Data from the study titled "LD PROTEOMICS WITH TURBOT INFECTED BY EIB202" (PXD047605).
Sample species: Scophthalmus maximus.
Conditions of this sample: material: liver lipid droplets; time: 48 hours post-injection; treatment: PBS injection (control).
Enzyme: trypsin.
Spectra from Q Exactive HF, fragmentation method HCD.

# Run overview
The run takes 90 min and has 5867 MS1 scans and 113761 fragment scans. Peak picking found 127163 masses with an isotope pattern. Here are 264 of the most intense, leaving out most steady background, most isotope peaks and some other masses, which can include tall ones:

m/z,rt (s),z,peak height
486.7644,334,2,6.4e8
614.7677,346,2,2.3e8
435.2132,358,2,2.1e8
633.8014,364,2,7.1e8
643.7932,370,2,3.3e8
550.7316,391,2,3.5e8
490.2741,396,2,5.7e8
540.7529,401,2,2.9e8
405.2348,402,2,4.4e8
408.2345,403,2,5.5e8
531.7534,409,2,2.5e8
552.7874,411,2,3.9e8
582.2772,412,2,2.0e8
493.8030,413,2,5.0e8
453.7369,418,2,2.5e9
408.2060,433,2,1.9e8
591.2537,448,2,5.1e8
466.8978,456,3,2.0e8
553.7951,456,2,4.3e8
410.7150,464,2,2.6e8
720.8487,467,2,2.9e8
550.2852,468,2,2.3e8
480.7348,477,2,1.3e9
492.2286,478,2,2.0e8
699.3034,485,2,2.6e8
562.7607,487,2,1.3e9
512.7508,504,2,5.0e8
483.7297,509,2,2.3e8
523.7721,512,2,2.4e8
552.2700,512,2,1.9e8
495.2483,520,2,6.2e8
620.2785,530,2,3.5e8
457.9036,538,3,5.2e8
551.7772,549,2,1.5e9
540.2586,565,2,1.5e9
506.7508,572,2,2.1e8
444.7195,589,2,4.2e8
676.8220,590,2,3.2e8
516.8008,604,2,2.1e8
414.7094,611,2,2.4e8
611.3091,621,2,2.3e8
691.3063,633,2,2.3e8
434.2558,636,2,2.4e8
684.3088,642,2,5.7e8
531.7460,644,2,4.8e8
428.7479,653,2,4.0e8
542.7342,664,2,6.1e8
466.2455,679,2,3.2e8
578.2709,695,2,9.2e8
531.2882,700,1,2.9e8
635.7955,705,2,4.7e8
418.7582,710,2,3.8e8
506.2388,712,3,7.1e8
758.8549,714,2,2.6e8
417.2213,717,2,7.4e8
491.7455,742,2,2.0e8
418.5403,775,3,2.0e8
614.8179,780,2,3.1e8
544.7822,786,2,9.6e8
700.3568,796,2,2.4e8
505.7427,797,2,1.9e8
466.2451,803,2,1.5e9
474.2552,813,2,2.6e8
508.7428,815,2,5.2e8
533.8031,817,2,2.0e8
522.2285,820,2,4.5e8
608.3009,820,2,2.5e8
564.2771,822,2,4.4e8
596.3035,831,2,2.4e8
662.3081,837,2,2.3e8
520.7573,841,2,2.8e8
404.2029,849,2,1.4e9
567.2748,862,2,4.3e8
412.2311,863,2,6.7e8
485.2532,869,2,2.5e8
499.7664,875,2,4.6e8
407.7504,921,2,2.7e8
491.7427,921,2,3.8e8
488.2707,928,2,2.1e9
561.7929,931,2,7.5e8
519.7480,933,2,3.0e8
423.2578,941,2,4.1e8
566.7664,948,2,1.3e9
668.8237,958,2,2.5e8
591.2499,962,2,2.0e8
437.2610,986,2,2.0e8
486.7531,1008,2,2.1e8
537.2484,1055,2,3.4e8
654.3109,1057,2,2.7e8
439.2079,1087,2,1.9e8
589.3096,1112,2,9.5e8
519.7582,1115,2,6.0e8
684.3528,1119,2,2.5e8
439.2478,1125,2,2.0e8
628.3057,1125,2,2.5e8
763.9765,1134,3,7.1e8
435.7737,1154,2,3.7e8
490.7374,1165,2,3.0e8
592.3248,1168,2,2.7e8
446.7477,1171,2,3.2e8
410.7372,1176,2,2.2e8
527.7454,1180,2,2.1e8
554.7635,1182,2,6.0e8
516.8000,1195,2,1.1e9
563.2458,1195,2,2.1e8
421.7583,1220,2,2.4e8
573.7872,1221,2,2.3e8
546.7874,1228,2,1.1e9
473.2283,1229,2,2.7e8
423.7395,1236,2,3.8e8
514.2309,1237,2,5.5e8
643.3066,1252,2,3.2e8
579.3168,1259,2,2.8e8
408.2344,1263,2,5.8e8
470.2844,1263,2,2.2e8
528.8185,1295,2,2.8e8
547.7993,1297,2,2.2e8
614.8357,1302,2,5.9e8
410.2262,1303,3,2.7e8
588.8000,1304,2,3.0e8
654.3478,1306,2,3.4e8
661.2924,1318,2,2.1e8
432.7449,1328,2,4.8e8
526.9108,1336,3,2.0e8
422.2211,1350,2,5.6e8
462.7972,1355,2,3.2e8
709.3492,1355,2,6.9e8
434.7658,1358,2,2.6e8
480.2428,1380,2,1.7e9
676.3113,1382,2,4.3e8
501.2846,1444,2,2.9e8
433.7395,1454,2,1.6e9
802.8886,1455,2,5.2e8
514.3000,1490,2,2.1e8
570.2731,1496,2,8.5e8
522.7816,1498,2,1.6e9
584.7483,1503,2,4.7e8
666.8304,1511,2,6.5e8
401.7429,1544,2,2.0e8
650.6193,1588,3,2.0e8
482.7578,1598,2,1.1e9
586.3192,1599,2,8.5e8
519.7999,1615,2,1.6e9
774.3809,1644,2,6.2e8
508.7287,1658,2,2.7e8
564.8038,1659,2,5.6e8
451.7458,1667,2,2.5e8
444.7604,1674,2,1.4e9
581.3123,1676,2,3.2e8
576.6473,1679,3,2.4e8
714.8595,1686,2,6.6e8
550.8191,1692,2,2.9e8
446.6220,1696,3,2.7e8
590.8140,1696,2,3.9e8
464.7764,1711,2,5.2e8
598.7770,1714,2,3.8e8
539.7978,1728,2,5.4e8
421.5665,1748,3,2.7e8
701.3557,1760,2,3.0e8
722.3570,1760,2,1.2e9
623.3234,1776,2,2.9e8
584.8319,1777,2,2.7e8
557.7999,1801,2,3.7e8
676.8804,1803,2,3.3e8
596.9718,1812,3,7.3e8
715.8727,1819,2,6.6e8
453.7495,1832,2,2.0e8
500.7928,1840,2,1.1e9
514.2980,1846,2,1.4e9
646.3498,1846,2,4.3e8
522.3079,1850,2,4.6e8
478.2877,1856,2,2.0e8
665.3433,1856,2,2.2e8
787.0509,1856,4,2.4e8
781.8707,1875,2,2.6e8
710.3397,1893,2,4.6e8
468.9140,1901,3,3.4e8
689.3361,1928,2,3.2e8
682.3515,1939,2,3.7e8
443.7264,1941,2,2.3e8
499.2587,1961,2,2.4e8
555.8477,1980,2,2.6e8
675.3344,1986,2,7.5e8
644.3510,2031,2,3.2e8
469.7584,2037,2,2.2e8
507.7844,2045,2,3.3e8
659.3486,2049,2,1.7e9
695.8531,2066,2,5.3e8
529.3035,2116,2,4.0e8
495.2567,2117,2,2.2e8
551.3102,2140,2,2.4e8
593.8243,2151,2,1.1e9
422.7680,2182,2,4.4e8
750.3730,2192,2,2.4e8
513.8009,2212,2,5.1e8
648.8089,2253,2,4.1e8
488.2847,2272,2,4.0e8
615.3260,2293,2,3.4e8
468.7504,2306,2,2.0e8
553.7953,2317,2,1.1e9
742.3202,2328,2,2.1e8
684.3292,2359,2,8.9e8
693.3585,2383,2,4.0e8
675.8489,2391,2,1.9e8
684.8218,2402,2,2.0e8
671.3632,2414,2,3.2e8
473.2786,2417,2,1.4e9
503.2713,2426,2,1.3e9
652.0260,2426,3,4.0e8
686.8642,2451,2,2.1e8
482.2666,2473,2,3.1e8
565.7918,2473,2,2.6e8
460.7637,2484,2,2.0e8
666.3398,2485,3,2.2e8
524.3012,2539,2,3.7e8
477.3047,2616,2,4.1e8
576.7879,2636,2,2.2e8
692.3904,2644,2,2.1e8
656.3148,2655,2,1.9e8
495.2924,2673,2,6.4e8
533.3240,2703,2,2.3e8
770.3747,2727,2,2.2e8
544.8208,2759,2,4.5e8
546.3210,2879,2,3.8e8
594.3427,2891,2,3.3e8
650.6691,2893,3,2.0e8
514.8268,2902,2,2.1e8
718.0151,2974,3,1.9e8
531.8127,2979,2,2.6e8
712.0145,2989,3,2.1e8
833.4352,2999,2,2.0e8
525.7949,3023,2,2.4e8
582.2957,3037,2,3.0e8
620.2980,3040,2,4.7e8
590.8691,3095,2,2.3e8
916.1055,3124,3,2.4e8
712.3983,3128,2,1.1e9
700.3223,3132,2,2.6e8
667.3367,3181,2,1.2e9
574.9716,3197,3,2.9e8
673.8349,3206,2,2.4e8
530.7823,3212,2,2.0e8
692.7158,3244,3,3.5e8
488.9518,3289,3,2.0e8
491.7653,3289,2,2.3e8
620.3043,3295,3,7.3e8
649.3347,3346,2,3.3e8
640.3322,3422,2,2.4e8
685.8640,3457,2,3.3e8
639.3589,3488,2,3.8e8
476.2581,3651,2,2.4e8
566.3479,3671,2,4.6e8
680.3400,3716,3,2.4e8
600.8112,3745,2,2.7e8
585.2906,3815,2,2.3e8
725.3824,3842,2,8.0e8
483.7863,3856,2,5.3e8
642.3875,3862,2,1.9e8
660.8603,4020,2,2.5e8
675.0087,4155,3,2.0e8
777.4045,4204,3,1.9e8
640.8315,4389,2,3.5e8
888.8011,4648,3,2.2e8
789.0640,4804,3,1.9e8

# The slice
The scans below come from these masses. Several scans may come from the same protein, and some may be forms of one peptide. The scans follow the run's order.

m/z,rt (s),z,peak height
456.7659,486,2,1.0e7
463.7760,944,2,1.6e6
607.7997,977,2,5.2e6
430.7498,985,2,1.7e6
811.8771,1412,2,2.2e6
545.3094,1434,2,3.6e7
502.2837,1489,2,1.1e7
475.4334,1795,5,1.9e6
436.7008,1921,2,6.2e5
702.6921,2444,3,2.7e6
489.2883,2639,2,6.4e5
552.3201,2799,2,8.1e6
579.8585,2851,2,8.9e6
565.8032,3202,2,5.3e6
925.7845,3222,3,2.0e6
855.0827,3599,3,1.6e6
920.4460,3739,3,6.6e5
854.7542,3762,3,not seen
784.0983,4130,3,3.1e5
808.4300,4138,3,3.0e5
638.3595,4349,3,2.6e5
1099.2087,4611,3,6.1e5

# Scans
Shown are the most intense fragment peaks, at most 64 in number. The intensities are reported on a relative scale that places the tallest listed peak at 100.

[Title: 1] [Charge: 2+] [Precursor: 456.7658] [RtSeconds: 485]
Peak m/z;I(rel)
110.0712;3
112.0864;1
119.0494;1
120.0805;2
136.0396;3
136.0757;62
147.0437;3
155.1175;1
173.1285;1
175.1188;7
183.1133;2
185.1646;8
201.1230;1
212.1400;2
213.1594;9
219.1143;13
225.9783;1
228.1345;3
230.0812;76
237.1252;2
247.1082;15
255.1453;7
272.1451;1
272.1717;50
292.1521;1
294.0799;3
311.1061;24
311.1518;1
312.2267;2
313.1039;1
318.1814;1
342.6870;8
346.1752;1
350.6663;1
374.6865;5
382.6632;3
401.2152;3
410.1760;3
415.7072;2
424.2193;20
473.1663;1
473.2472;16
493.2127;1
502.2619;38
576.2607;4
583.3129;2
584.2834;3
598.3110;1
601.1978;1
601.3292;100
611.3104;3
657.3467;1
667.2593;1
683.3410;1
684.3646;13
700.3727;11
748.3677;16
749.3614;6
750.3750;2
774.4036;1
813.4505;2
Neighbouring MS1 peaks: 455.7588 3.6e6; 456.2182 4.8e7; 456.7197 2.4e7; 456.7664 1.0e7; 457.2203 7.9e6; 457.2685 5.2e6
Shortlist:
- VLVQPSNR (confidence 90%)
Protein: Alpha-aminoadipic semialdehyde synthase, mitochondrial (F2P81_006346, A0A6A4T7X2)
Fragment assignments:
m/z 175.1188: y1
m/z 473.2472: y4
m/z 237.1252: y4^2
m/z 700.3727: y6
m/z 813.4505: y7
m/z 213.1594: b2
m/z 312.2267: b3
m/z 584.2834: y5-17
m/z 292.1521: y5-18^2
m/z 683.3410: y6-17
m/z 185.1646: a2
m/z 112.0864: imm(R-17)
Likely also present: YM(+15.99)VTEPR (2+), giving y2 272.1717, b2 311.1061, y3 401.2152, b3 410.1760, y4 502.2619, y5 601.3292, y6 748.3677

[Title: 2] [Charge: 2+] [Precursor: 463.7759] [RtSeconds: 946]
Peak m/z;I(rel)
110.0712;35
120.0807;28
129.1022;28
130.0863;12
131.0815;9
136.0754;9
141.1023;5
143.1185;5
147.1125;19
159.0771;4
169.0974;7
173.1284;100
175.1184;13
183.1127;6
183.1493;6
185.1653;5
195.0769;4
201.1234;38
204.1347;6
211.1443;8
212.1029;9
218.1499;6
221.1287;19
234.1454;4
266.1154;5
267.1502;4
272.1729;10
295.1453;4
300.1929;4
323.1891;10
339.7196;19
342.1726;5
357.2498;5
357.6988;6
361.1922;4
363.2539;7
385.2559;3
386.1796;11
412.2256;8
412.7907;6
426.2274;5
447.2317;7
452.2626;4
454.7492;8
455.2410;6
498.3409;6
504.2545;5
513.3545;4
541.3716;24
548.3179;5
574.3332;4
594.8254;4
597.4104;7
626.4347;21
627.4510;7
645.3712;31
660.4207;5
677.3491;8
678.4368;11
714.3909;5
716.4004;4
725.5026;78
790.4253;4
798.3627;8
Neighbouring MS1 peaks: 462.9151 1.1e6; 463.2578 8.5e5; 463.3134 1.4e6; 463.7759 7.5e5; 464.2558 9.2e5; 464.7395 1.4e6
Shortlist:
- TFHPLIAK (confidence 95%)
Protein: Alpha-aminoadipic semialdehyde synthase, mitochondrial (F2P81_006346, A0A6A4T7X2)
Fragment assignments:
m/z 147.1125: y1
m/z 218.1499: y2
m/z 541.3716: y5
m/z 678.4368: y6
m/z 339.7196: y6^2
m/z 386.1796: b3
m/z 129.1022: y1-18
m/z 130.0863: y1-17
m/z 201.1234: y2-17
m/z 221.1287: a2
m/z 110.0712: imm(H)
m/z 120.0807: imm(F)

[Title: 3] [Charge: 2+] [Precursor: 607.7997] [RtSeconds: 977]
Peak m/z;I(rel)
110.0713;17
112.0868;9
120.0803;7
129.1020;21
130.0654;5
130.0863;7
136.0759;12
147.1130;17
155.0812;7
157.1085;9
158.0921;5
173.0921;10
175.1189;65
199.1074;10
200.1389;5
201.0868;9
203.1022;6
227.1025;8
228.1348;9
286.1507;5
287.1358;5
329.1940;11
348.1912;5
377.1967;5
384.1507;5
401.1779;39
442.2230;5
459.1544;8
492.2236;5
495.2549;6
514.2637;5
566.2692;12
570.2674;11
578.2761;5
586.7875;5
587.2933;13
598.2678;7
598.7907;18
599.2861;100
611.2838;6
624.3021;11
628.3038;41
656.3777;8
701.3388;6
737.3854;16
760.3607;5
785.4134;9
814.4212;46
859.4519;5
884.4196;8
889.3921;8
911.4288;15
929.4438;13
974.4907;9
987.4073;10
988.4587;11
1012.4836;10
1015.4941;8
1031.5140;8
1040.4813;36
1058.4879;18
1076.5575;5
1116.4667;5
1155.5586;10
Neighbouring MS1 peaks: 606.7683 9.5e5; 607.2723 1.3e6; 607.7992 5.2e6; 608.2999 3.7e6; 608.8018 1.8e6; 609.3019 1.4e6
Shortlist:
- REDINPWER (confidence 99%)
Protein: Alpha-aminoadipic semialdehyde synthase, mitochondrial (F2P81_006346, A0A6A4T7X2)
Fragment assignments:
m/z 175.1189: y1
m/z 587.2933: y4
m/z 701.3388: y5
m/z 814.4212: y6
m/z 929.4438: y7
m/z 1058.4879: y8
m/z 286.1507: b2
m/z 401.1779: b3
m/z 514.2637: b4
m/z 628.3038: b5
m/z 911.4288: b7
m/z 1040.4813: b8
m/z 157.1085: y1-18
m/z 158.0921: y1-17
m/z 287.1358: y2-17
m/z 570.2674: y4-17
m/z 384.1507: b3-17
m/z 611.2838: b5-17
m/z 1012.4836: a8
m/z 598.7907: precursor-18^2
m/z 599.2861: precursor-17^2
m/z 200.1389: internal-IN-28
m/z 228.1348: internal-IN
m/z 112.0868: imm(R-17)

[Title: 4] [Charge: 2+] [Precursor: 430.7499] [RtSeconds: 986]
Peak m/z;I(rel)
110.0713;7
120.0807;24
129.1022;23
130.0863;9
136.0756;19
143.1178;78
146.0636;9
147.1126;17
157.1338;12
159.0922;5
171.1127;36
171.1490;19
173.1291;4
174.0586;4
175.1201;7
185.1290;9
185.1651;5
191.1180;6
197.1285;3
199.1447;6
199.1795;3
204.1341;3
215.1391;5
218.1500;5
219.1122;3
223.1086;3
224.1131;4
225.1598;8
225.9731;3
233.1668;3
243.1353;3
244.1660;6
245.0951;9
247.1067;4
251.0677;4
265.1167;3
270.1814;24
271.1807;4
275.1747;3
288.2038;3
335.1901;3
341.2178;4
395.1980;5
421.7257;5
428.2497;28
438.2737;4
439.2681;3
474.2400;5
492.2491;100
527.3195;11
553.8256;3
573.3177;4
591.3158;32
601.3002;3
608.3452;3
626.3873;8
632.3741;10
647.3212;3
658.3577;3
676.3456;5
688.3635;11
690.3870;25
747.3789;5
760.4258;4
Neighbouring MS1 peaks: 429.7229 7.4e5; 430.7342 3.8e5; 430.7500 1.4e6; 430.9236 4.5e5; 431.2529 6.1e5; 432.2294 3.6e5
Shortlist:
- GLVVPM(+15.99)TK (confidence 99%)
Protein: Alpha-aminoadipic semialdehyde synthase, mitochondrial (F2P81_006346, A0A6A4T7X2)
Fragment assignments:
m/z 147.1126: y1
m/z 395.1980: y3
m/z 492.2491: y4
m/z 591.3158: y5
m/z 690.3870: y6
m/z 171.1127: b2
m/z 270.1814: b3
m/z 129.1022: y1-18
m/z 130.0863: y1-17
m/z 428.2497: y4-64
m/z 474.2400: y4-18
m/z 527.3195: y5-64
m/z 626.3873: y6-64
m/z 143.1178: a2
m/z 171.1490: internal-VV-28
m/z 197.1285: internal-VP
m/z 199.1447: internal-VV
m/z 245.0951: internal-PM(+15.99)

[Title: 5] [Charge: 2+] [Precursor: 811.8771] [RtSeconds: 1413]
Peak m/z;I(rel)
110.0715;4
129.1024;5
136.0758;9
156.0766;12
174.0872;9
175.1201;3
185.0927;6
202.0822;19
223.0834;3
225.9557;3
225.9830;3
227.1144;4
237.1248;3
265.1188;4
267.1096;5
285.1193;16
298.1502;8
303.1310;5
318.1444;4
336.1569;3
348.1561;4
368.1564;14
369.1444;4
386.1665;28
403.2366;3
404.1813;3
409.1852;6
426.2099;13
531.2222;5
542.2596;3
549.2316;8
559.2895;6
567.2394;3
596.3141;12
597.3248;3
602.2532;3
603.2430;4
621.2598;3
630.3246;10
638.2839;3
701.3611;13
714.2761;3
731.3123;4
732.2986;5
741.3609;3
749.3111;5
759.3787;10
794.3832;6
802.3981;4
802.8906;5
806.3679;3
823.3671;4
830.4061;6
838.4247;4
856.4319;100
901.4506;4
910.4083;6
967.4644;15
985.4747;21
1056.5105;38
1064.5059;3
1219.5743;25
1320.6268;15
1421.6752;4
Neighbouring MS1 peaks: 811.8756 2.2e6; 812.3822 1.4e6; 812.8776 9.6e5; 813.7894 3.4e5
Shortlist:
- NSTTYAEPYGIQAAH (confidence 99%)
Protein: Alpha-aminoadipic semialdehyde synthase, mitochondrial (F2P81_006346, A0A6A4T7X2)
Fragment assignments:
m/z 156.0766: y1
m/z 227.1144: y2
m/z 298.1502: y3
m/z 426.2099: y4
m/z 596.3141: y6
m/z 759.3787: y7
m/z 856.4319: y8
m/z 985.4747: y9
m/z 1056.5105: y10
m/z 1219.5743: y11
m/z 1320.6268: y12
m/z 1421.6752: y13
m/z 202.0822: b2
m/z 303.1310: b3
m/z 404.1813: b4
m/z 567.2394: b5
m/z 638.2839: b6
m/z 409.1852: y4-17
m/z 967.4644: y9-18
m/z 285.1193: b3-18
m/z 386.1665: b4-18
m/z 549.2316: b5-18
m/z 749.3111: b7-18
m/z 174.0872: a2
m/z 237.1248: internal-TY-28
m/z 265.1188: internal-TY
m/z 318.1444: internal-PYG
m/z 336.1569: internal-TYA
m/z 559.2895: internal-PYGIQ
m/z 630.3246: internal-PYGIQA
m/z 110.0715: imm(H)
m/z 136.0758: imm(Y)

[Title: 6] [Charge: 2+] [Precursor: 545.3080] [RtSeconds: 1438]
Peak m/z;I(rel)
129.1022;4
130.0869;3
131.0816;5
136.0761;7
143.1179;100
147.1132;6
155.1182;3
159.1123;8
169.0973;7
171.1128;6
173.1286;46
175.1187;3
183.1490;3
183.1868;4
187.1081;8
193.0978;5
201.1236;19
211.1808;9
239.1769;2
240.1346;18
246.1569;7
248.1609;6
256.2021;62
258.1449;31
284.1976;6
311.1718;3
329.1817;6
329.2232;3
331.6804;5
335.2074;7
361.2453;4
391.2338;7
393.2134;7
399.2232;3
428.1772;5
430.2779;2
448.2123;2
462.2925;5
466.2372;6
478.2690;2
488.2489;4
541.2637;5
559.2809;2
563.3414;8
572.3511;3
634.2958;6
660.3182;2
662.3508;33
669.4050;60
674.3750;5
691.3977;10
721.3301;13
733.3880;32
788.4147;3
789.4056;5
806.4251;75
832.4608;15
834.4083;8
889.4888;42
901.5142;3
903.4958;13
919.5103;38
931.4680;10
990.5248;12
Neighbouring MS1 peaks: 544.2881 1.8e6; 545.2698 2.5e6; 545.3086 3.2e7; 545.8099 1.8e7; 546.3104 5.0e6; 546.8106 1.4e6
Shortlist:
- TVGYPAAIAAR (confidence 99%)
Protein: Alpha-aminoadipic semialdehyde synthase, mitochondrial (F2P81_006346, A0A6A4T7X2)
Fragment assignments:
m/z 175.1187: y1
m/z 246.1569: y2
m/z 430.2779: y4
m/z 572.3511: y6
m/z 669.4050: y7
m/z 335.2074: y7^2
m/z 832.4608: y8
m/z 889.4888: y9
m/z 201.1236: b2
m/z 258.1449: b3
m/z 240.1346: b3-18
m/z 173.1286: a2
m/z 136.0761: imm(Y)

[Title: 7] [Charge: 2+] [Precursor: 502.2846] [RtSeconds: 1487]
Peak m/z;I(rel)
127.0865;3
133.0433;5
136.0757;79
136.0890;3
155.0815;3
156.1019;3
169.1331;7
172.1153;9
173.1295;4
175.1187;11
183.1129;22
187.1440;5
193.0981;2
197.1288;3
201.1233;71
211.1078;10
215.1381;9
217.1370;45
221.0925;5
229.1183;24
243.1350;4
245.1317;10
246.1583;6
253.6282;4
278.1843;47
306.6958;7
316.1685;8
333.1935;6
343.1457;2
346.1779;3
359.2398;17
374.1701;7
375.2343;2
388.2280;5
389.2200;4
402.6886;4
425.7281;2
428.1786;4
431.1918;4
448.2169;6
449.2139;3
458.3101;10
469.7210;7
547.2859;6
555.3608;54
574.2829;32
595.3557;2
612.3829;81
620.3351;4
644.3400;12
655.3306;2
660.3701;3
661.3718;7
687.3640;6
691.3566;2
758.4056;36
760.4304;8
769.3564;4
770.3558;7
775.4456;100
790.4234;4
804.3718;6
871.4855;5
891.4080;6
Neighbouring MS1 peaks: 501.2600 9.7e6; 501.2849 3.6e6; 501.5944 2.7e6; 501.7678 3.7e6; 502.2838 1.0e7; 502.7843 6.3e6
Shortlist:
- EVYGPVLAR (confidence 99%)
Protein: Alpha-aminoadipic semialdehyde synthase, mitochondrial (F2P81_006346, A0A6A4T7X2)
Fragment assignments:
m/z 175.1187: y1
m/z 246.1583: y2
m/z 359.2398: y3
m/z 458.3101: y4
m/z 555.3608: y5
m/z 278.1843: y5^2
m/z 612.3829: y6
m/z 306.6958: y6^2
m/z 775.4456: y7
m/z 388.2280: y7^2
m/z 229.1183: b2
m/z 758.4056: b7
m/z 595.3557: y6-17
m/z 211.1078: b2-18
m/z 374.1701: b3-18
m/z 431.1918: b4-18
m/z 201.1233: a2
m/z 127.0865: internal-GP-28
m/z 155.0815: internal-GP
m/z 169.1331: internal-PV-28
m/z 193.0981: internal-YG-28
m/z 197.1288: internal-PV
m/z 221.0925: internal-YG
m/z 136.0757: imm(Y)

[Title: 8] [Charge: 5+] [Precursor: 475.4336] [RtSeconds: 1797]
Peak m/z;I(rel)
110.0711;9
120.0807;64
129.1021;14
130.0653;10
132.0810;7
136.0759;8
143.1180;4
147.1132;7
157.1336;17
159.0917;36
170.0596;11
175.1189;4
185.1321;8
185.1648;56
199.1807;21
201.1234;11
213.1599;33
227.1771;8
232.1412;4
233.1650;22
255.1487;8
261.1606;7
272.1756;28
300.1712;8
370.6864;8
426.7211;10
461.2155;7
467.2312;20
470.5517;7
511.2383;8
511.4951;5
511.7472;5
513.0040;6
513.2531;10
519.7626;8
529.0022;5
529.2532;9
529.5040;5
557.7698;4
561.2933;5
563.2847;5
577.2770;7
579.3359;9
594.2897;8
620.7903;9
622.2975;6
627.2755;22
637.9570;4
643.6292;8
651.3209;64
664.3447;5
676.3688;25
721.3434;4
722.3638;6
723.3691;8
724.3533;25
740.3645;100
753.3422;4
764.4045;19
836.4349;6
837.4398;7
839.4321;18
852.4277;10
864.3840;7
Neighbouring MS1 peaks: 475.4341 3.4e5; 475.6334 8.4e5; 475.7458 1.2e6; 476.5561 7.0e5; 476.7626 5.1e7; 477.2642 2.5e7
Shortlist:
- FLALGQHTPFM(+15.99)HIGM(+15.99)AHNYR (confidence 90%)
Protein: Alpha-aminoadipic semialdehyde synthase, mitochondrial (F2P81_006346, A0A6A4T7X2)
Fragment assignments:
m/z 175.1189: y1
m/z 864.3840: y7
m/z 557.7698: y9^2
m/z 753.3422: y12^2
m/z 643.6292: y16^3
m/z 261.1606: b2
m/z 721.3434: y12-64^2
m/z 233.1650: a2
m/z 110.0711: imm(H)
m/z 120.0807: imm(F)
m/z 136.0759: imm(Y)

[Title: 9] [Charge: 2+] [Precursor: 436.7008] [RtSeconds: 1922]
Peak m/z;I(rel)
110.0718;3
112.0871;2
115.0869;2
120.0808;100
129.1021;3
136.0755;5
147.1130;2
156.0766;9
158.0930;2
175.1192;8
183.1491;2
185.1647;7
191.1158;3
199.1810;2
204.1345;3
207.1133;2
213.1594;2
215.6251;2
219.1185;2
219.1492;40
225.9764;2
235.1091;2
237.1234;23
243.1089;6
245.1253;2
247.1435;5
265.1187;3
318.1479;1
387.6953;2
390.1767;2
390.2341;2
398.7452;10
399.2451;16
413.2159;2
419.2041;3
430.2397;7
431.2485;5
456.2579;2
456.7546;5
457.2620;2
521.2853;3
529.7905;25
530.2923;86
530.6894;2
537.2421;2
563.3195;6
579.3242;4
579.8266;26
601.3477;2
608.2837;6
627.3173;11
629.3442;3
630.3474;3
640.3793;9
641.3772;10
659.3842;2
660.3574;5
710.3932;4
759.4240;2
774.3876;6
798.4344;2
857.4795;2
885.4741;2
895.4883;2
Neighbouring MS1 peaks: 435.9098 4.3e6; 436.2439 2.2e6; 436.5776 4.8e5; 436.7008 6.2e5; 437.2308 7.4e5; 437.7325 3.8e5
Shortlist:
- TYAFFSH (confidence 60%)
Protein: Alpha-aminoadipic semialdehyde synthase, mitochondrial (F2P81_006346, A0A6A4T7X2), if the peptide is right
Fragment assignments:
m/z 156.0766: y1
m/z 243.1089: y2
m/z 390.1767: y3
m/z 537.2421: y4
m/z 608.2837: y5
m/z 265.1187: b2
m/z 318.1479: b3-18
m/z 237.1234: a2
m/z 110.0718: imm(H)
m/z 120.0808: imm(F)
m/z 136.0755: imm(Y)

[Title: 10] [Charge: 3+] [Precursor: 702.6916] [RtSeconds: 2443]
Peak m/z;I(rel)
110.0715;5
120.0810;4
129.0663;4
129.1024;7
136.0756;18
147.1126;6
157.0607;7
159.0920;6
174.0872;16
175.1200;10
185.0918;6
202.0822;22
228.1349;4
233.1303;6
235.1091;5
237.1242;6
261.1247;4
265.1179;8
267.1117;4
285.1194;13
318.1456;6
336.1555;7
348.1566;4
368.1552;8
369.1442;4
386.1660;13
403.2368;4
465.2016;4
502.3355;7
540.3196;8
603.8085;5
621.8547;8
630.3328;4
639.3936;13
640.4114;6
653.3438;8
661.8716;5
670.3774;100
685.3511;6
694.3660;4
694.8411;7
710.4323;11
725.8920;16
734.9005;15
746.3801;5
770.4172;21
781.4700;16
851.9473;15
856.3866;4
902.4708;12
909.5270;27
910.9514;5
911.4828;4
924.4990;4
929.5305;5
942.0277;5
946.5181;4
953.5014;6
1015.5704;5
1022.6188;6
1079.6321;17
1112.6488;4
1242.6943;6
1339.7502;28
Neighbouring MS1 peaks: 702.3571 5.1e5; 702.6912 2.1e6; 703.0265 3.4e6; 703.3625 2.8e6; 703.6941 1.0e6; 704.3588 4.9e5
Compared with scan 5, the neutral mass is about 483.31 Da heavier. The peaks in common include scan 5's b2. Shifted by that mass: that scan's y1 to 639.3936 (y5 here), y2 to 710.4323 (y6 here), y3 to 781.4700 (y7 here), y4 to 909.5270 (y8 here), y6 to 1079.6321 (y10 here).
Shortlist:
- NSTTYAEPYGIQAAHTLIR (confidence 99%)
Protein: Alpha-aminoadipic semialdehyde synthase, mitochondrial (F2P81_006346, A0A6A4T7X2)
Fragment assignments:
m/z 175.1200: y1
m/z 502.3355: y4
m/z 639.3936: y5
m/z 710.4323: y6
m/z 781.4700: y7
m/z 909.5270: y8
m/z 1022.6188: y9
m/z 1079.6321: y10
m/z 540.3196: y10^2
m/z 1242.6943: y11
m/z 621.8547: y11^2
m/z 1339.7502: y12
m/z 670.3774: y12^2
m/z 734.9005: y13^2
m/z 770.4172: y14^2
m/z 851.9473: y15^2
m/z 902.4708: y16^2
m/z 202.0822: b2
m/z 725.8920: y13-18^2
m/z 285.1194: b3-18
m/z 386.1660: b4-18
m/z 174.0872: a2
m/z 233.1303: internal-PY-28
m/z 235.1091: internal-YA
m/z 237.1242: internal-TY-28
m/z 261.1247: internal-PY
m/z 265.1179: internal-TY
m/z 318.1456: internal-PYG
m/z 336.1555: internal-TYA
m/z 465.2016: internal-TYAE
m/z 110.0715: imm(H)
m/z 136.0756: imm(Y)

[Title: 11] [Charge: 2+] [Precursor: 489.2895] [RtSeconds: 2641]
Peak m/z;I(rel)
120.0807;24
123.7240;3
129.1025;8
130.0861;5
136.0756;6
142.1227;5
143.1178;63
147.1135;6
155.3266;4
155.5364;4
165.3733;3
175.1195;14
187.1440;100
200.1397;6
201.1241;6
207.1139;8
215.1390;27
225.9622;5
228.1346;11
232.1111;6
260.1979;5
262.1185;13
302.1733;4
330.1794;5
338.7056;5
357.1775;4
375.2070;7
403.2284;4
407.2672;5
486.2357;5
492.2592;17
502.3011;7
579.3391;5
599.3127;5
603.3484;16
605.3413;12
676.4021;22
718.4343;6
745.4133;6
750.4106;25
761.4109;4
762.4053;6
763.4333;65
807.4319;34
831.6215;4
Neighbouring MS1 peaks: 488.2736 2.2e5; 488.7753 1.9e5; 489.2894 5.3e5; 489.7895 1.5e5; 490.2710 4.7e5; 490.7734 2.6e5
Shortlist:
- TISPATFLK (confidence 99%)
Protein: Alpha-aminoadipic semialdehyde synthase, mitochondrial (F2P81_006346, A0A6A4T7X2)
Fragment assignments:
m/z 147.1135: y1
m/z 260.1979: y2
m/z 407.2672: y3
m/z 676.4021: y6
m/z 338.7056: y6^2
m/z 763.4333: y7
m/z 215.1390: b2
m/z 302.1733: b3
m/z 129.1025: y1-18
m/z 130.0861: y1-17
m/z 745.4133: y7-18
m/z 187.1440: a2
m/z 201.1241: internal-IS
m/z 357.1775: internal-SPAT
m/z 120.0807: imm(F)

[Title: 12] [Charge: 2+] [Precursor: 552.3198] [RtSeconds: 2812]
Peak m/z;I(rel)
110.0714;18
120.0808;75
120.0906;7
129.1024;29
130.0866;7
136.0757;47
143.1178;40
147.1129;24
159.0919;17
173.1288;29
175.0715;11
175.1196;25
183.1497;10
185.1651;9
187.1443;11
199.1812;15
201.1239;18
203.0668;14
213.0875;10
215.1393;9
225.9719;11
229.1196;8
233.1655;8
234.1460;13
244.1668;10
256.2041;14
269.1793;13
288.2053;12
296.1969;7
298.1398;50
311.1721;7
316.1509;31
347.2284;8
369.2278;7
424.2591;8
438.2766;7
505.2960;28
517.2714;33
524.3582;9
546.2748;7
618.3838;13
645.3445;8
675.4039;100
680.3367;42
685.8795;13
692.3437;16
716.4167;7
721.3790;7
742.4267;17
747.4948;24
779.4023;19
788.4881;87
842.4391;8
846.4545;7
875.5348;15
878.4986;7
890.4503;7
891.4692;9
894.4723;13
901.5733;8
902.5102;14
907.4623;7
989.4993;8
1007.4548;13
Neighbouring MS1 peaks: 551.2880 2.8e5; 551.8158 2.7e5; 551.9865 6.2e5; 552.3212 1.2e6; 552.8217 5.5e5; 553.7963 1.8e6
Shortlist:
- DSILGIGTISK (confidence 99%)
Protein: HMG box domain-containing protein (F2P81_009182, A0A6A4T2Y6)
Fragment assignments:
m/z 147.1129: y1
m/z 234.1460: y2
m/z 347.2284: y3
m/z 505.2960: y5
m/z 618.3838: y6
m/z 675.4039: y7
m/z 788.4881: y8
m/z 901.5733: y9
m/z 203.0668: b2
m/z 316.1509: b3
m/z 129.1024: y1-18
m/z 130.0866: y1-17
m/z 298.1398: b3-18
m/z 175.0715: a2

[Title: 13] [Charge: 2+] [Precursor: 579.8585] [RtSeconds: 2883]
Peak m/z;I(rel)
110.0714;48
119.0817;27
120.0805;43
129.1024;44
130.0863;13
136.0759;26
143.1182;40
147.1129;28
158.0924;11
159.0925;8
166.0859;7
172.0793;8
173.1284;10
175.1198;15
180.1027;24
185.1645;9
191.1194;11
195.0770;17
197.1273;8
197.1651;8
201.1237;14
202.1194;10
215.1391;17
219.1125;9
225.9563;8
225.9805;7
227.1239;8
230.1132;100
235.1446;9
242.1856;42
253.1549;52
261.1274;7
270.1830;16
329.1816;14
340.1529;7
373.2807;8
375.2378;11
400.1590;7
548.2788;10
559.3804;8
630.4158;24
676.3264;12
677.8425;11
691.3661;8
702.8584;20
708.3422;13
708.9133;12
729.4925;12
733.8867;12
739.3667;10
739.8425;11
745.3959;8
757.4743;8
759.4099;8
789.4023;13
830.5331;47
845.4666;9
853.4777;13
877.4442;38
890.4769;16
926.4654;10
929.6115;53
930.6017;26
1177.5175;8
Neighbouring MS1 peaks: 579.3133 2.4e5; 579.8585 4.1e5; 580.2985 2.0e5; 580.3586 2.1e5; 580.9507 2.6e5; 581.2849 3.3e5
Shortlist:
- TQVTVASVLLK (confidence 99%)
Protein: Alpha-aminoadipic semialdehyde synthase, mitochondrial (F2P81_006346, A0A6A4T7X2)
Fragment assignments:
m/z 147.1129: y1
m/z 373.2807: y3
m/z 559.3804: y5
m/z 630.4158: y6
m/z 729.4925: y7
m/z 830.5331: y8
m/z 230.1132: b2
m/z 329.1816: b3
m/z 129.1024: y1-18
m/z 130.0863: y1-17
m/z 242.1856: y2-18
m/z 202.1194: a2

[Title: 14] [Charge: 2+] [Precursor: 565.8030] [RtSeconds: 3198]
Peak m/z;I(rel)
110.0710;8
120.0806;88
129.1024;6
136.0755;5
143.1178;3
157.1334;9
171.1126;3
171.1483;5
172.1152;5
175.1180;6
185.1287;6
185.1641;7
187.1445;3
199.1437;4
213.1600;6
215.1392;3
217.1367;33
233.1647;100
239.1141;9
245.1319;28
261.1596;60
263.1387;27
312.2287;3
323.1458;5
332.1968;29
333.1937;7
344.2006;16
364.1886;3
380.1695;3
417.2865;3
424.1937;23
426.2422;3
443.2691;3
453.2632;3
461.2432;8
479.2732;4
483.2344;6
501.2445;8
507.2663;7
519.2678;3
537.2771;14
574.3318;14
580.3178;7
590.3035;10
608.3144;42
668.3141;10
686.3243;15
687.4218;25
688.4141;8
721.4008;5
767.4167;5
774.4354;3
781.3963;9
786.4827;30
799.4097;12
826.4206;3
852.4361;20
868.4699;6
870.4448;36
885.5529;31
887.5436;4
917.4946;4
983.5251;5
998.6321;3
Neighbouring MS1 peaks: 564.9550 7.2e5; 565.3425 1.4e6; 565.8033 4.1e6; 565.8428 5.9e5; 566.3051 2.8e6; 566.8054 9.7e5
Shortlist:
- FLALGQHTPF (confidence 99%)
Protein: Alpha-aminoadipic semialdehyde synthase, mitochondrial (F2P81_006346, A0A6A4T7X2)
Fragment assignments:
m/z 263.1387: y2
m/z 364.1886: y3
m/z 501.2445: y4
m/z 686.3243: y6
m/z 799.4097: y7
m/z 870.4448: y8
m/z 983.5251: y9
m/z 261.1596: b2
m/z 332.1968: b3
m/z 767.4167: b7
m/z 868.4699: b8
m/z 483.2344: y4-18
m/z 668.3141: y6-18
m/z 781.3963: y7-18
m/z 852.4361: y8-18
m/z 233.1647: a2
m/z 143.1178: internal-LG-28
m/z 157.1334: internal-LA-28
m/z 171.1126: internal-LG
m/z 185.1287: internal-LA
m/z 239.1141: internal-HT
m/z 323.1458: internal-GQH
m/z 424.1937: internal-GQHT
m/z 110.0710: imm(H)
m/z 120.0806: imm(F)

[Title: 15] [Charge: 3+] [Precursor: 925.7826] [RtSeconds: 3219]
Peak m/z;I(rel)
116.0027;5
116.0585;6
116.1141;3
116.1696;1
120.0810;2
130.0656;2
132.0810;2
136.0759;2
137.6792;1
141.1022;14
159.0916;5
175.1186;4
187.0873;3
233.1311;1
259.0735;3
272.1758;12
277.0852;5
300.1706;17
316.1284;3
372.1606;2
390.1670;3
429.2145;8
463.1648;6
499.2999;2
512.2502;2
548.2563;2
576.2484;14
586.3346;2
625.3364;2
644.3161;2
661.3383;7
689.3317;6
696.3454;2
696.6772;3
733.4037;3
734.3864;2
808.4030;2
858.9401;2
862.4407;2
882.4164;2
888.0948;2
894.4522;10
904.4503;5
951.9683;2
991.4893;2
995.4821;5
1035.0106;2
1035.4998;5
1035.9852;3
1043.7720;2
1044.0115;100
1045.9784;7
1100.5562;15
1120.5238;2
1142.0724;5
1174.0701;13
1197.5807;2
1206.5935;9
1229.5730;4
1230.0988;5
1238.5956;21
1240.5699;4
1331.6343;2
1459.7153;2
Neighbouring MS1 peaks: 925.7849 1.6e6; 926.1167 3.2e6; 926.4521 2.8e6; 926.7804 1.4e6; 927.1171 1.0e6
Shortlist:
- IWEM(+15.99)LPSDATRPLEEEEFSPQVR (confidence 99%)
Protein: Alpha-aminoadipic semialdehyde synthase, mitochondrial (F2P81_006346, A0A6A4T7X2)
Fragment assignments:
m/z 175.1186: y1
m/z 499.2999: y4
m/z 586.3346: y5
m/z 733.4037: y6
m/z 862.4407: y7
m/z 991.4893: y8
m/z 1120.5238: y9
m/z 1459.7153: y12
m/z 808.4030: y13^2
m/z 858.9401: y14^2
m/z 894.4522: y15^2
m/z 951.9683: y16^2
m/z 995.4821: y17^2
m/z 1044.0115: y18^2
m/z 1100.5562: y19^2
m/z 1174.0701: y20^2
m/z 1238.5956: y21^2
m/z 1331.6343: y22^2
m/z 888.0948: y22^3
m/z 300.1706: b2
m/z 429.2145: b3
m/z 576.2484: b4
m/z 689.3317: b5
m/z 1035.0106: y18-18^2
m/z 1035.4998: y18-17^2
m/z 1142.0724: y20-64^2
m/z 1206.5935: y21-64^2
m/z 1229.5730: y21-18^2
m/z 512.2502: b4-64
m/z 625.3364: b5-64
m/z 272.1758: a2
m/z 548.2563: a4
m/z 661.3383: a5
m/z 904.4503: precursor-64^3
m/z 259.0735: internal-EM(+15.99)-18
m/z 277.0852: internal-EM(+15.99)
m/z 316.1284: internal-WE
m/z 463.1648: internal-WEM(+15.99)
m/z 120.0810: imm(F)
m/z 159.0916: imm(W)

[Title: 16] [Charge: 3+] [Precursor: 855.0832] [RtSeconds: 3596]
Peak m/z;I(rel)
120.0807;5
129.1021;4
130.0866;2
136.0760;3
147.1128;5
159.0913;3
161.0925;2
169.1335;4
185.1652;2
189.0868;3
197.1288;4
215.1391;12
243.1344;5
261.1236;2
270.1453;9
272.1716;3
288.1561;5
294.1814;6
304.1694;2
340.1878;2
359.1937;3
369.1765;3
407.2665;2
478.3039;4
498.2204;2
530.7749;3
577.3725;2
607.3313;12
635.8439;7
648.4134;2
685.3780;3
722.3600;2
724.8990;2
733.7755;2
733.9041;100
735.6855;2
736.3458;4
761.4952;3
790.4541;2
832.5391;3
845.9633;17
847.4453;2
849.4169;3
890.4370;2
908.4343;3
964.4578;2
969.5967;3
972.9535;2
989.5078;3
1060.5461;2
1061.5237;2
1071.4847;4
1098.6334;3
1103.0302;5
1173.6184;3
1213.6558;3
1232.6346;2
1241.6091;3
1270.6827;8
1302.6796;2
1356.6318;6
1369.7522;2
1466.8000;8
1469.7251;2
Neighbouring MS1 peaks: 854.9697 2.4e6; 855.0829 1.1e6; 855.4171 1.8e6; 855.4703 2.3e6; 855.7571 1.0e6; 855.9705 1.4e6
Shortlist:
- TSVAPYTTC(+57.02)LIN(+0.98)GIYWDPHTPR (confidence 99%)
Protein: Alpha-aminoadipic semialdehyde synthase, mitochondrial (F2P81_006346, A0A6A4T7X2)
Fragment assignments:
m/z 272.1716: y2
m/z 607.3313: y5
m/z 304.1694: y5^2
m/z 722.3600: y6
m/z 908.4343: y7
m/z 1241.6091: y10
m/z 1356.6318: y11
m/z 1469.7251: y12
m/z 1103.0302: y18^2
m/z 189.0868: b2
m/z 288.1561: b3
m/z 359.1937: b4
m/z 890.4370: y7-18
m/z 964.4578: y16-17^2
m/z 270.1453: b3-18
m/z 161.0925: a2
m/z 849.4169: precursor-17^3
m/z 136.0760: imm(Y)
m/z 159.0913: imm(W)

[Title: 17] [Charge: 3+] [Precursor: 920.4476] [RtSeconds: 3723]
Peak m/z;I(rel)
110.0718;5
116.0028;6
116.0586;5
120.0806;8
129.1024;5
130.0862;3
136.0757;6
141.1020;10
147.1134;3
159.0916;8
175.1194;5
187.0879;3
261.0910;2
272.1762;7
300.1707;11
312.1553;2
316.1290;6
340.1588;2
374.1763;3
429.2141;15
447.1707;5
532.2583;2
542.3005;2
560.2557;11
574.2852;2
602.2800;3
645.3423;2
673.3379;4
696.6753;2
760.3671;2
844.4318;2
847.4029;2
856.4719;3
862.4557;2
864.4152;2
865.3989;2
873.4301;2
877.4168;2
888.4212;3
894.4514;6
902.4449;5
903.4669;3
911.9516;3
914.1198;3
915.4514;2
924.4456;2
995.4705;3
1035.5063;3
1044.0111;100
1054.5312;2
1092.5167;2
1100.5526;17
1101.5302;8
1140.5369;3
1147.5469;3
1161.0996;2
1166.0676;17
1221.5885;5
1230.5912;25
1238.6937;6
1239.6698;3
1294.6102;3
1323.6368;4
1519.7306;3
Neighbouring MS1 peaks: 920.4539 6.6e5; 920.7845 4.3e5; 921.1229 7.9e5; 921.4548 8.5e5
Against scan 15, the neutral mass is about 16.01 Da lighter. Shared peaks include scan 15's b2, b3, y1, y15^2, y17^2, y18^2 and y19^2. Shifted by that mass, divided by the ion's charge: scan 15's b4 to 560.2557, b5 to 673.3379, y20^2 to 1166.0676, y21^2 to 1230.5912, y22^2 to 1323.6368.
Shortlist:
- IWEMLPSDATRPLEEEEFSPQVR (confidence 90%)
Protein: Alpha-aminoadipic semialdehyde synthase, mitochondrial (F2P81_006346, A0A6A4T7X2)
Fragment assignments:
m/z 175.1194: y1
m/z 894.4514: y15^2
m/z 995.4705: y17^2
m/z 1044.0111: y18^2
m/z 1100.5526: y19^2
m/z 1166.0676: y20^2
m/z 1230.5912: y21^2
m/z 1323.6368: y22^2
m/z 300.1707: b2
m/z 429.2141: b3
m/z 560.2557: b4
m/z 673.3379: b5
m/z 844.4318: y7-18
m/z 1035.5063: y18-17^2
m/z 1221.5885: y21-18^2
m/z 272.1762: a2
m/z 532.2583: a4
m/z 645.3423: a5
m/z 261.0910: internal-EM
m/z 316.1290: internal-WE
m/z 374.1763: internal-EML
m/z 447.1707: internal-WEM
m/z 120.0806: imm(F)
m/z 159.0916: imm(W)

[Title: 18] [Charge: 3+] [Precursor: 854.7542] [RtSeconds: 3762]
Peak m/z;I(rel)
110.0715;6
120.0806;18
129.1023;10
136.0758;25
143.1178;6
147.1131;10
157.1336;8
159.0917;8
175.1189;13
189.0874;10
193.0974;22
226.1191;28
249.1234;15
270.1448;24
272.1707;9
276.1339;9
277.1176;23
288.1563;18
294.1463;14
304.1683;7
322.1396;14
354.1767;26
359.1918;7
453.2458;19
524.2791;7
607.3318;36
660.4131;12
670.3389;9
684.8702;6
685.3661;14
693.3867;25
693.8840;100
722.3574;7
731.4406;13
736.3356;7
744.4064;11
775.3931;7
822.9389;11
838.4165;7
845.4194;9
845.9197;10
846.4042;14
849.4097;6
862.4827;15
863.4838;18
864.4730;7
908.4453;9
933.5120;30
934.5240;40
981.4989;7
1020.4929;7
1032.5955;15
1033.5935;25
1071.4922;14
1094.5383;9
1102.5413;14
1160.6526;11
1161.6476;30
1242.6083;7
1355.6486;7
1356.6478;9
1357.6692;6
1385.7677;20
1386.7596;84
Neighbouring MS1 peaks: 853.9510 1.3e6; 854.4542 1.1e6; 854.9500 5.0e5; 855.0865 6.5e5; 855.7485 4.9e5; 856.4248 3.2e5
Relative to scan 16, this peptide measures about 0.99 Da lighter. Shared peaks include that scan's b2, b3, b4, y2, y5, y5^2, y6 and y7. Moved by the same mass, divided by the ion's charge: that scan's y11 to 1355.6486, y18^2 to 1102.5413.
Shortlist:
- TSVAPYTTC(+57.02)LINGIYWDPHTPR (confidence 99%)
Protein: Alpha-aminoadipic semialdehyde synthase, mitochondrial (F2P81_006346, A0A6A4T7X2)
Fragment assignments:
m/z 175.1189: y1
m/z 272.1707: y2
m/z 607.3318: y5
m/z 304.1683: y5^2
m/z 722.3574: y6
m/z 908.4453: y7
m/z 1071.4922: y8
m/z 1355.6486: y11
m/z 1102.5413: y18^2
m/z 189.0874: b2
m/z 288.1563: b3
m/z 359.1918: b4
m/z 270.1448: b3-18
m/z 736.3356: internal-PYTTC(+57.02)L
m/z 110.0715: imm(H)
m/z 136.0758: imm(Y)
m/z 159.0917: imm(W)
m/z 1356.6478: y11 isotope

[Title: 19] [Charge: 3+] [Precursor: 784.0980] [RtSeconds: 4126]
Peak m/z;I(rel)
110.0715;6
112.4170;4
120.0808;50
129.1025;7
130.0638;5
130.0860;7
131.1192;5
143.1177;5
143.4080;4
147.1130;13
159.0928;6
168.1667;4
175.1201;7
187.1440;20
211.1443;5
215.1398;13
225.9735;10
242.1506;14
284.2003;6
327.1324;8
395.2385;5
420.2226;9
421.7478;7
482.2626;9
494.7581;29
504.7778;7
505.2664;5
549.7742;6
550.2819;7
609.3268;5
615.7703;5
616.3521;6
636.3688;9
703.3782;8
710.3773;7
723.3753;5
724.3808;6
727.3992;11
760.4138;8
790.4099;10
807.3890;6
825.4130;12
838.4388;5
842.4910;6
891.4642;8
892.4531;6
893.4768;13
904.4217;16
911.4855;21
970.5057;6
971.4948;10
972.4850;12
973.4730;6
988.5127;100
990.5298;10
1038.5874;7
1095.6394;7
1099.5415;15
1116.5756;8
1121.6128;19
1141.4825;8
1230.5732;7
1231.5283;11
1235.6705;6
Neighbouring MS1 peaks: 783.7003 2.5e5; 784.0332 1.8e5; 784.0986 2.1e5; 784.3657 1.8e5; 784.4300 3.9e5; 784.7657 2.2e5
Shortlist:
- LGLINSEPSPILQPTSSPVSWK (confidence 90%)
Protein: a variant or close relative of Alpha-aminoadipic semialdehyde synthase, mitochondrial (F2P81_006346, A0A6A4T7X2)
Fragment assignments:
m/z 147.1130: y1
m/z 420.2226: y3
m/z 616.3521: y5
m/z 703.3782: y6
m/z 790.4099: y7
m/z 891.4642: y8
m/z 988.5127: y9
m/z 494.7581: y9^2
m/z 1116.5756: y10
m/z 284.2003: b3
m/z 727.3992: b7
m/z 911.4855: b9
m/z 1121.6128: b11
m/z 129.1025: y1-18
m/z 130.0860: y1-17
m/z 970.5057: y9-18
m/z 971.4948: y9-17
m/z 1099.5415: y10-17
m/z 550.2819: y10-17^2
m/z 710.3773: b7-17
m/z 893.4768: b9-18
m/z 990.5298: b10-18
m/z 143.1177: a2
m/z 211.1443: internal-PI
m/z 242.1506: internal-LQ
m/z 636.3688: internal-PSPILQ
m/z 159.0928: imm(W)

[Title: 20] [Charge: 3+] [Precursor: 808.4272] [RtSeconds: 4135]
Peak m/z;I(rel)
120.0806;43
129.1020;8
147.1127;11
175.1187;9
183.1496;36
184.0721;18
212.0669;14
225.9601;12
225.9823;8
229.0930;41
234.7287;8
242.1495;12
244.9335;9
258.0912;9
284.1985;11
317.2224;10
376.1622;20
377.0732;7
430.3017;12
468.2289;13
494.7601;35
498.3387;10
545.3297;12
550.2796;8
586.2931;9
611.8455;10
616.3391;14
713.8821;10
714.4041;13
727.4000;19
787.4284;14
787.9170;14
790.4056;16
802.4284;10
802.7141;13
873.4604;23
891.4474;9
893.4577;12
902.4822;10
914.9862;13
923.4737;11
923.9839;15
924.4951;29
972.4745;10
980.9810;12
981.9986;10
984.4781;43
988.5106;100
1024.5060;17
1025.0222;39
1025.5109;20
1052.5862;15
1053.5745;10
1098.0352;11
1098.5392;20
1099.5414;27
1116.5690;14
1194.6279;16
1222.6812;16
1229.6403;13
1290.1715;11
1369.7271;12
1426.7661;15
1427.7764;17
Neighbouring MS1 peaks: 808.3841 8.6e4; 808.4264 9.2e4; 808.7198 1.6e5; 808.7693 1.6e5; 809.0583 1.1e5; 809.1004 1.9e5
Shortlist:
- LGLINSEPC(+57.02)PILQPTSSPVSWK (confidence 90%)
Protein: Alpha-aminoadipic semialdehyde synthase, mitochondrial (F2P81_006346, A0A6A4T7X2)
Fragment assignments:
m/z 147.1127: y1
m/z 616.3391: y5
m/z 790.4056: y7
m/z 891.4474: y8
m/z 988.5106: y9
m/z 494.7601: y9^2
m/z 1116.5690: y10
m/z 1229.6403: y11
m/z 284.1985: b3
m/z 727.4000: b7
m/z 984.4781: b9
m/z 1194.6279: b11
m/z 129.1020: y1-18
m/z 873.4604: y8-18
m/z 1098.5392: y10-18
m/z 1099.5414: y10-17
m/z 550.2796: y10-17^2
m/z 802.4284: precursor-18^3
m/z 468.2289: internal-PC(+57.02)PI
Likely also present: NNFSDTGNFGFGIQEHIDLGIK (3+), giving b2 229.0930, b3 376.1622, y4 430.3017, y5 545.3297, y11 1222.6812, y13 1426.7661

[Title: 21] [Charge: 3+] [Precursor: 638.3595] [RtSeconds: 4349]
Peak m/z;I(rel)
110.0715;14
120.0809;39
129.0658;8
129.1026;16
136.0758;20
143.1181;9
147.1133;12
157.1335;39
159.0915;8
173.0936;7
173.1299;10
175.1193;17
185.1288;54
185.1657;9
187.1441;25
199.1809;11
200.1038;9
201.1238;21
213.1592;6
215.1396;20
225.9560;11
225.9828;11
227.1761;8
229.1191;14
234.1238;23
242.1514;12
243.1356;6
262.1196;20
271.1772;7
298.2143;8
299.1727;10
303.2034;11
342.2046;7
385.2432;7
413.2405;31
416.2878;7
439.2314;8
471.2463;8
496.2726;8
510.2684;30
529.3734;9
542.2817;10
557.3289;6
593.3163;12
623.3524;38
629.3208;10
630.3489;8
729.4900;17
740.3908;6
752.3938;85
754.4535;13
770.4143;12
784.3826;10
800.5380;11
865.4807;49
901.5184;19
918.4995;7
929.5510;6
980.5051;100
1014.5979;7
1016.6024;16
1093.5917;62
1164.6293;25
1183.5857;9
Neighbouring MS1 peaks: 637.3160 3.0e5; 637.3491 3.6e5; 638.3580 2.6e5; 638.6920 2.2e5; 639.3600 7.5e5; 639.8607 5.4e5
Shortlist:
- AGAVIQEDISEASLIIGVK (confidence 90%)
Protein: Alpha-aminoadipic semialdehyde synthase, mitochondrial (F2P81_006346, A0A6A4T7X2)
Fragment assignments:
m/z 147.1133: y1
m/z 303.2034: y3
m/z 416.2878: y4
m/z 529.3734: y5
m/z 729.4900: y7
m/z 1016.6024: y10
m/z 129.0658: b2
m/z 200.1038: b3
m/z 299.1727: b4
m/z 784.3826: b8
m/z 129.1026: y1-18
m/z 271.1772: a4
Likely also present: LALDLEIATYR (2+), giving y1 175.1193, b2 185.1288, b3 298.2143, b4 413.2405, y3 439.2314, y4 510.2684, y5 623.3524, y6 752.3938, y7 865.4807, y8 980.5051, y9 1093.5917, y10 1164.6293

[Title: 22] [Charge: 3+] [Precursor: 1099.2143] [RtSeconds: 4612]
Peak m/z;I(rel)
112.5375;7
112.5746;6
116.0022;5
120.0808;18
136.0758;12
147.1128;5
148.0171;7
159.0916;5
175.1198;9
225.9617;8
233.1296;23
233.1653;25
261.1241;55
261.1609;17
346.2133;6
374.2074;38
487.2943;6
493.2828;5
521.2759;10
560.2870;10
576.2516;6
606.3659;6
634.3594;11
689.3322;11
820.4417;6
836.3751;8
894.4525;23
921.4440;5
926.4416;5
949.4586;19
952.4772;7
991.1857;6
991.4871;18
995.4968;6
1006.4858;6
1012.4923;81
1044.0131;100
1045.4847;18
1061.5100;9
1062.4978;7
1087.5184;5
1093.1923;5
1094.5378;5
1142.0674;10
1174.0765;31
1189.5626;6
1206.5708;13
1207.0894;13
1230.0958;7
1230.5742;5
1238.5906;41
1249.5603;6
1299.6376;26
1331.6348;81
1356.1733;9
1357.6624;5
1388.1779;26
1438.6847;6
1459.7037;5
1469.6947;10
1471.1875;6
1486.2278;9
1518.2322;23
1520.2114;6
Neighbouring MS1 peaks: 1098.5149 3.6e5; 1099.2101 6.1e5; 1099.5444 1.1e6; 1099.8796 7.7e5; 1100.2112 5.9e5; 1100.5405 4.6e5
Compared with scan 15, this peptide measures about 520.30 Da heavier. The peaks in common include that scan's y8, y12, y15^2, y17^2, y18^2, y20^2, y21^2 and y22^2. Moved by the same mass, divided by the ion's charge: scan 15's y22^3 to 1061.5100 (y26^3 here).
Shortlist:
- LFPYIWEM(+15.99)LPSDATRPLEEEEFSPQVR (confidence 90%)
Protein: Alpha-aminoadipic semialdehyde synthase, mitochondrial (F2P81_006346, A0A6A4T7X2)
Fragment assignments:
m/z 175.1198: y1
m/z 991.4871: y8
m/z 1249.5603: y10
m/z 1459.7037: y12
m/z 894.4525: y15^2
m/z 995.4968: y17^2
m/z 1044.0131: y18^2
m/z 1174.0765: y20^2
m/z 1238.5906: y21^2
m/z 1331.6348: y22^2
m/z 1388.1779: y23^2
m/z 1469.6947: y24^2
m/z 1518.2322: y25^2
m/z 1012.4923: y25^3
m/z 1061.5100: y26^3
m/z 261.1609: b2
m/z 521.2759: b4
m/z 634.3594: b5
m/z 820.4417: b6
m/z 1142.0674: y20-64^2
m/z 1230.0958: y21-17^2
m/z 1299.6376: y22-64^2
m/z 1356.1733: y23-64^2
m/z 1486.2278: y25-64^2
m/z 1438.6847: b24-18^2
m/z 233.1653: a2
m/z 493.2828: a4
m/z 606.3659: a5
m/z 1093.1923: precursor-18^3
m/z 233.1296: internal-PY-28
m/z 261.1241: internal-PY
m/z 374.2074: internal-PYI
m/z 560.2870: internal-PYIW
m/z 576.2516: internal-IWEM(+15.99)
m/z 689.3322: internal-PYIWE
m/z 120.0808: imm(F)
m/z 136.0758: imm(Y)
m/z 159.0916: imm(W)

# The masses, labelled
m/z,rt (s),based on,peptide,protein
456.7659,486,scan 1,VLVQPSNR,"Alpha-aminoadipic semialdehyde synthase, mitochondrial (A0A6A4T7X2)"
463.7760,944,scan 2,TFHPLIAK,"Alpha-aminoadipic semialdehyde synthase, mitochondrial (A0A6A4T7X2)"
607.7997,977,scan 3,REDINPWER,"Alpha-aminoadipic semialdehyde synthase, mitochondrial (A0A6A4T7X2)"
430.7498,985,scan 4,GLVVPM(+15.99)TK,"Alpha-aminoadipic semialdehyde synthase, mitochondrial (A0A6A4T7X2)"
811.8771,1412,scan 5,NSTTYAEPYGIQAAH,"Alpha-aminoadipic semialdehyde synthase, mitochondrial (A0A6A4T7X2)"
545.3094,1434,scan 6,TVGYPAAIAAR,"Alpha-aminoadipic semialdehyde synthase, mitochondrial (A0A6A4T7X2)"
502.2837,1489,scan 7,EVYGPVLAR,"Alpha-aminoadipic semialdehyde synthase, mitochondrial (A0A6A4T7X2)"
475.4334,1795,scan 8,FLALGQHTPFM(+15.99)HIGM(+15.99)AHNYR,"Alpha-aminoadipic semialdehyde synthase, mitochondrial (A0A6A4T7X2)"
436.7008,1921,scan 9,TYAFFSH (uncertain),"Alpha-aminoadipic semialdehyde synthase, mitochondrial (A0A6A4T7X2), if the peptide is right"
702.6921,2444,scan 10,NSTTYAEPYGIQAAHTLIR,"Alpha-aminoadipic semialdehyde synthase, mitochondrial (A0A6A4T7X2)"
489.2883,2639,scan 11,TISPATFLK,"Alpha-aminoadipic semialdehyde synthase, mitochondrial (A0A6A4T7X2)"
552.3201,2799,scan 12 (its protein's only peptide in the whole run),DSILGIGTISK,HMG box domain-containing protein (A0A6A4T2Y6) (rests on one peptide)
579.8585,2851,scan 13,TQVTVASVLLK,"Alpha-aminoadipic semialdehyde synthase, mitochondrial (A0A6A4T7X2)"
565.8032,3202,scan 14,FLALGQHTPF,"Alpha-aminoadipic semialdehyde synthase, mitochondrial (A0A6A4T7X2)"
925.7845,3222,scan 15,IWEM(+15.99)LPSDATRPLEEEEFSPQVR,"Alpha-aminoadipic semialdehyde synthase, mitochondrial (A0A6A4T7X2)"
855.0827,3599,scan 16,TSVAPYTTC(+57.02)LIN(+0.98)GIYWDPHTPR,"Alpha-aminoadipic semialdehyde synthase, mitochondrial (A0A6A4T7X2)"
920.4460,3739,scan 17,IWEMLPSDATRPLEEEEFSPQVR,"Alpha-aminoadipic semialdehyde synthase, mitochondrial (A0A6A4T7X2)"
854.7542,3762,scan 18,TSVAPYTTC(+57.02)LINGIYWDPHTPR,"Alpha-aminoadipic semialdehyde synthase, mitochondrial (A0A6A4T7X2)"
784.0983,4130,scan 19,LGLINSEPSPILQPTSSPVSWK,"a variant or close relative of Alpha-aminoadipic semialdehyde synthase, mitochondrial (A0A6A4T7X2)"
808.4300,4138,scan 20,LGLINSEPC(+57.02)PILQPTSSPVSWK,"Alpha-aminoadipic semialdehyde synthase, mitochondrial (A0A6A4T7X2)"
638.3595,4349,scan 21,AGAVIQEDISEASLIIGVK,"Alpha-aminoadipic semialdehyde synthase, mitochondrial (A0A6A4T7X2)"
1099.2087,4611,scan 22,LFPYIWEM(+15.99)LPSDATRPLEEEEFSPQVR,"Alpha-aminoadipic semialdehyde synthase, mitochondrial (A0A6A4T7X2)"

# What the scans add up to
- Scans 1, 2, 3, 4, 5, 6, 7, 8, 10, 11, 13, 14, 15, 16, 17, 18, 19, 20, 21 and 22: 18 peptides of Alpha-aminoadipic semialdehyde synthase, mitochondrial (F2P81_006346, A0A6A4T7X2) or of its close relatives. Scan 9 may belong here too.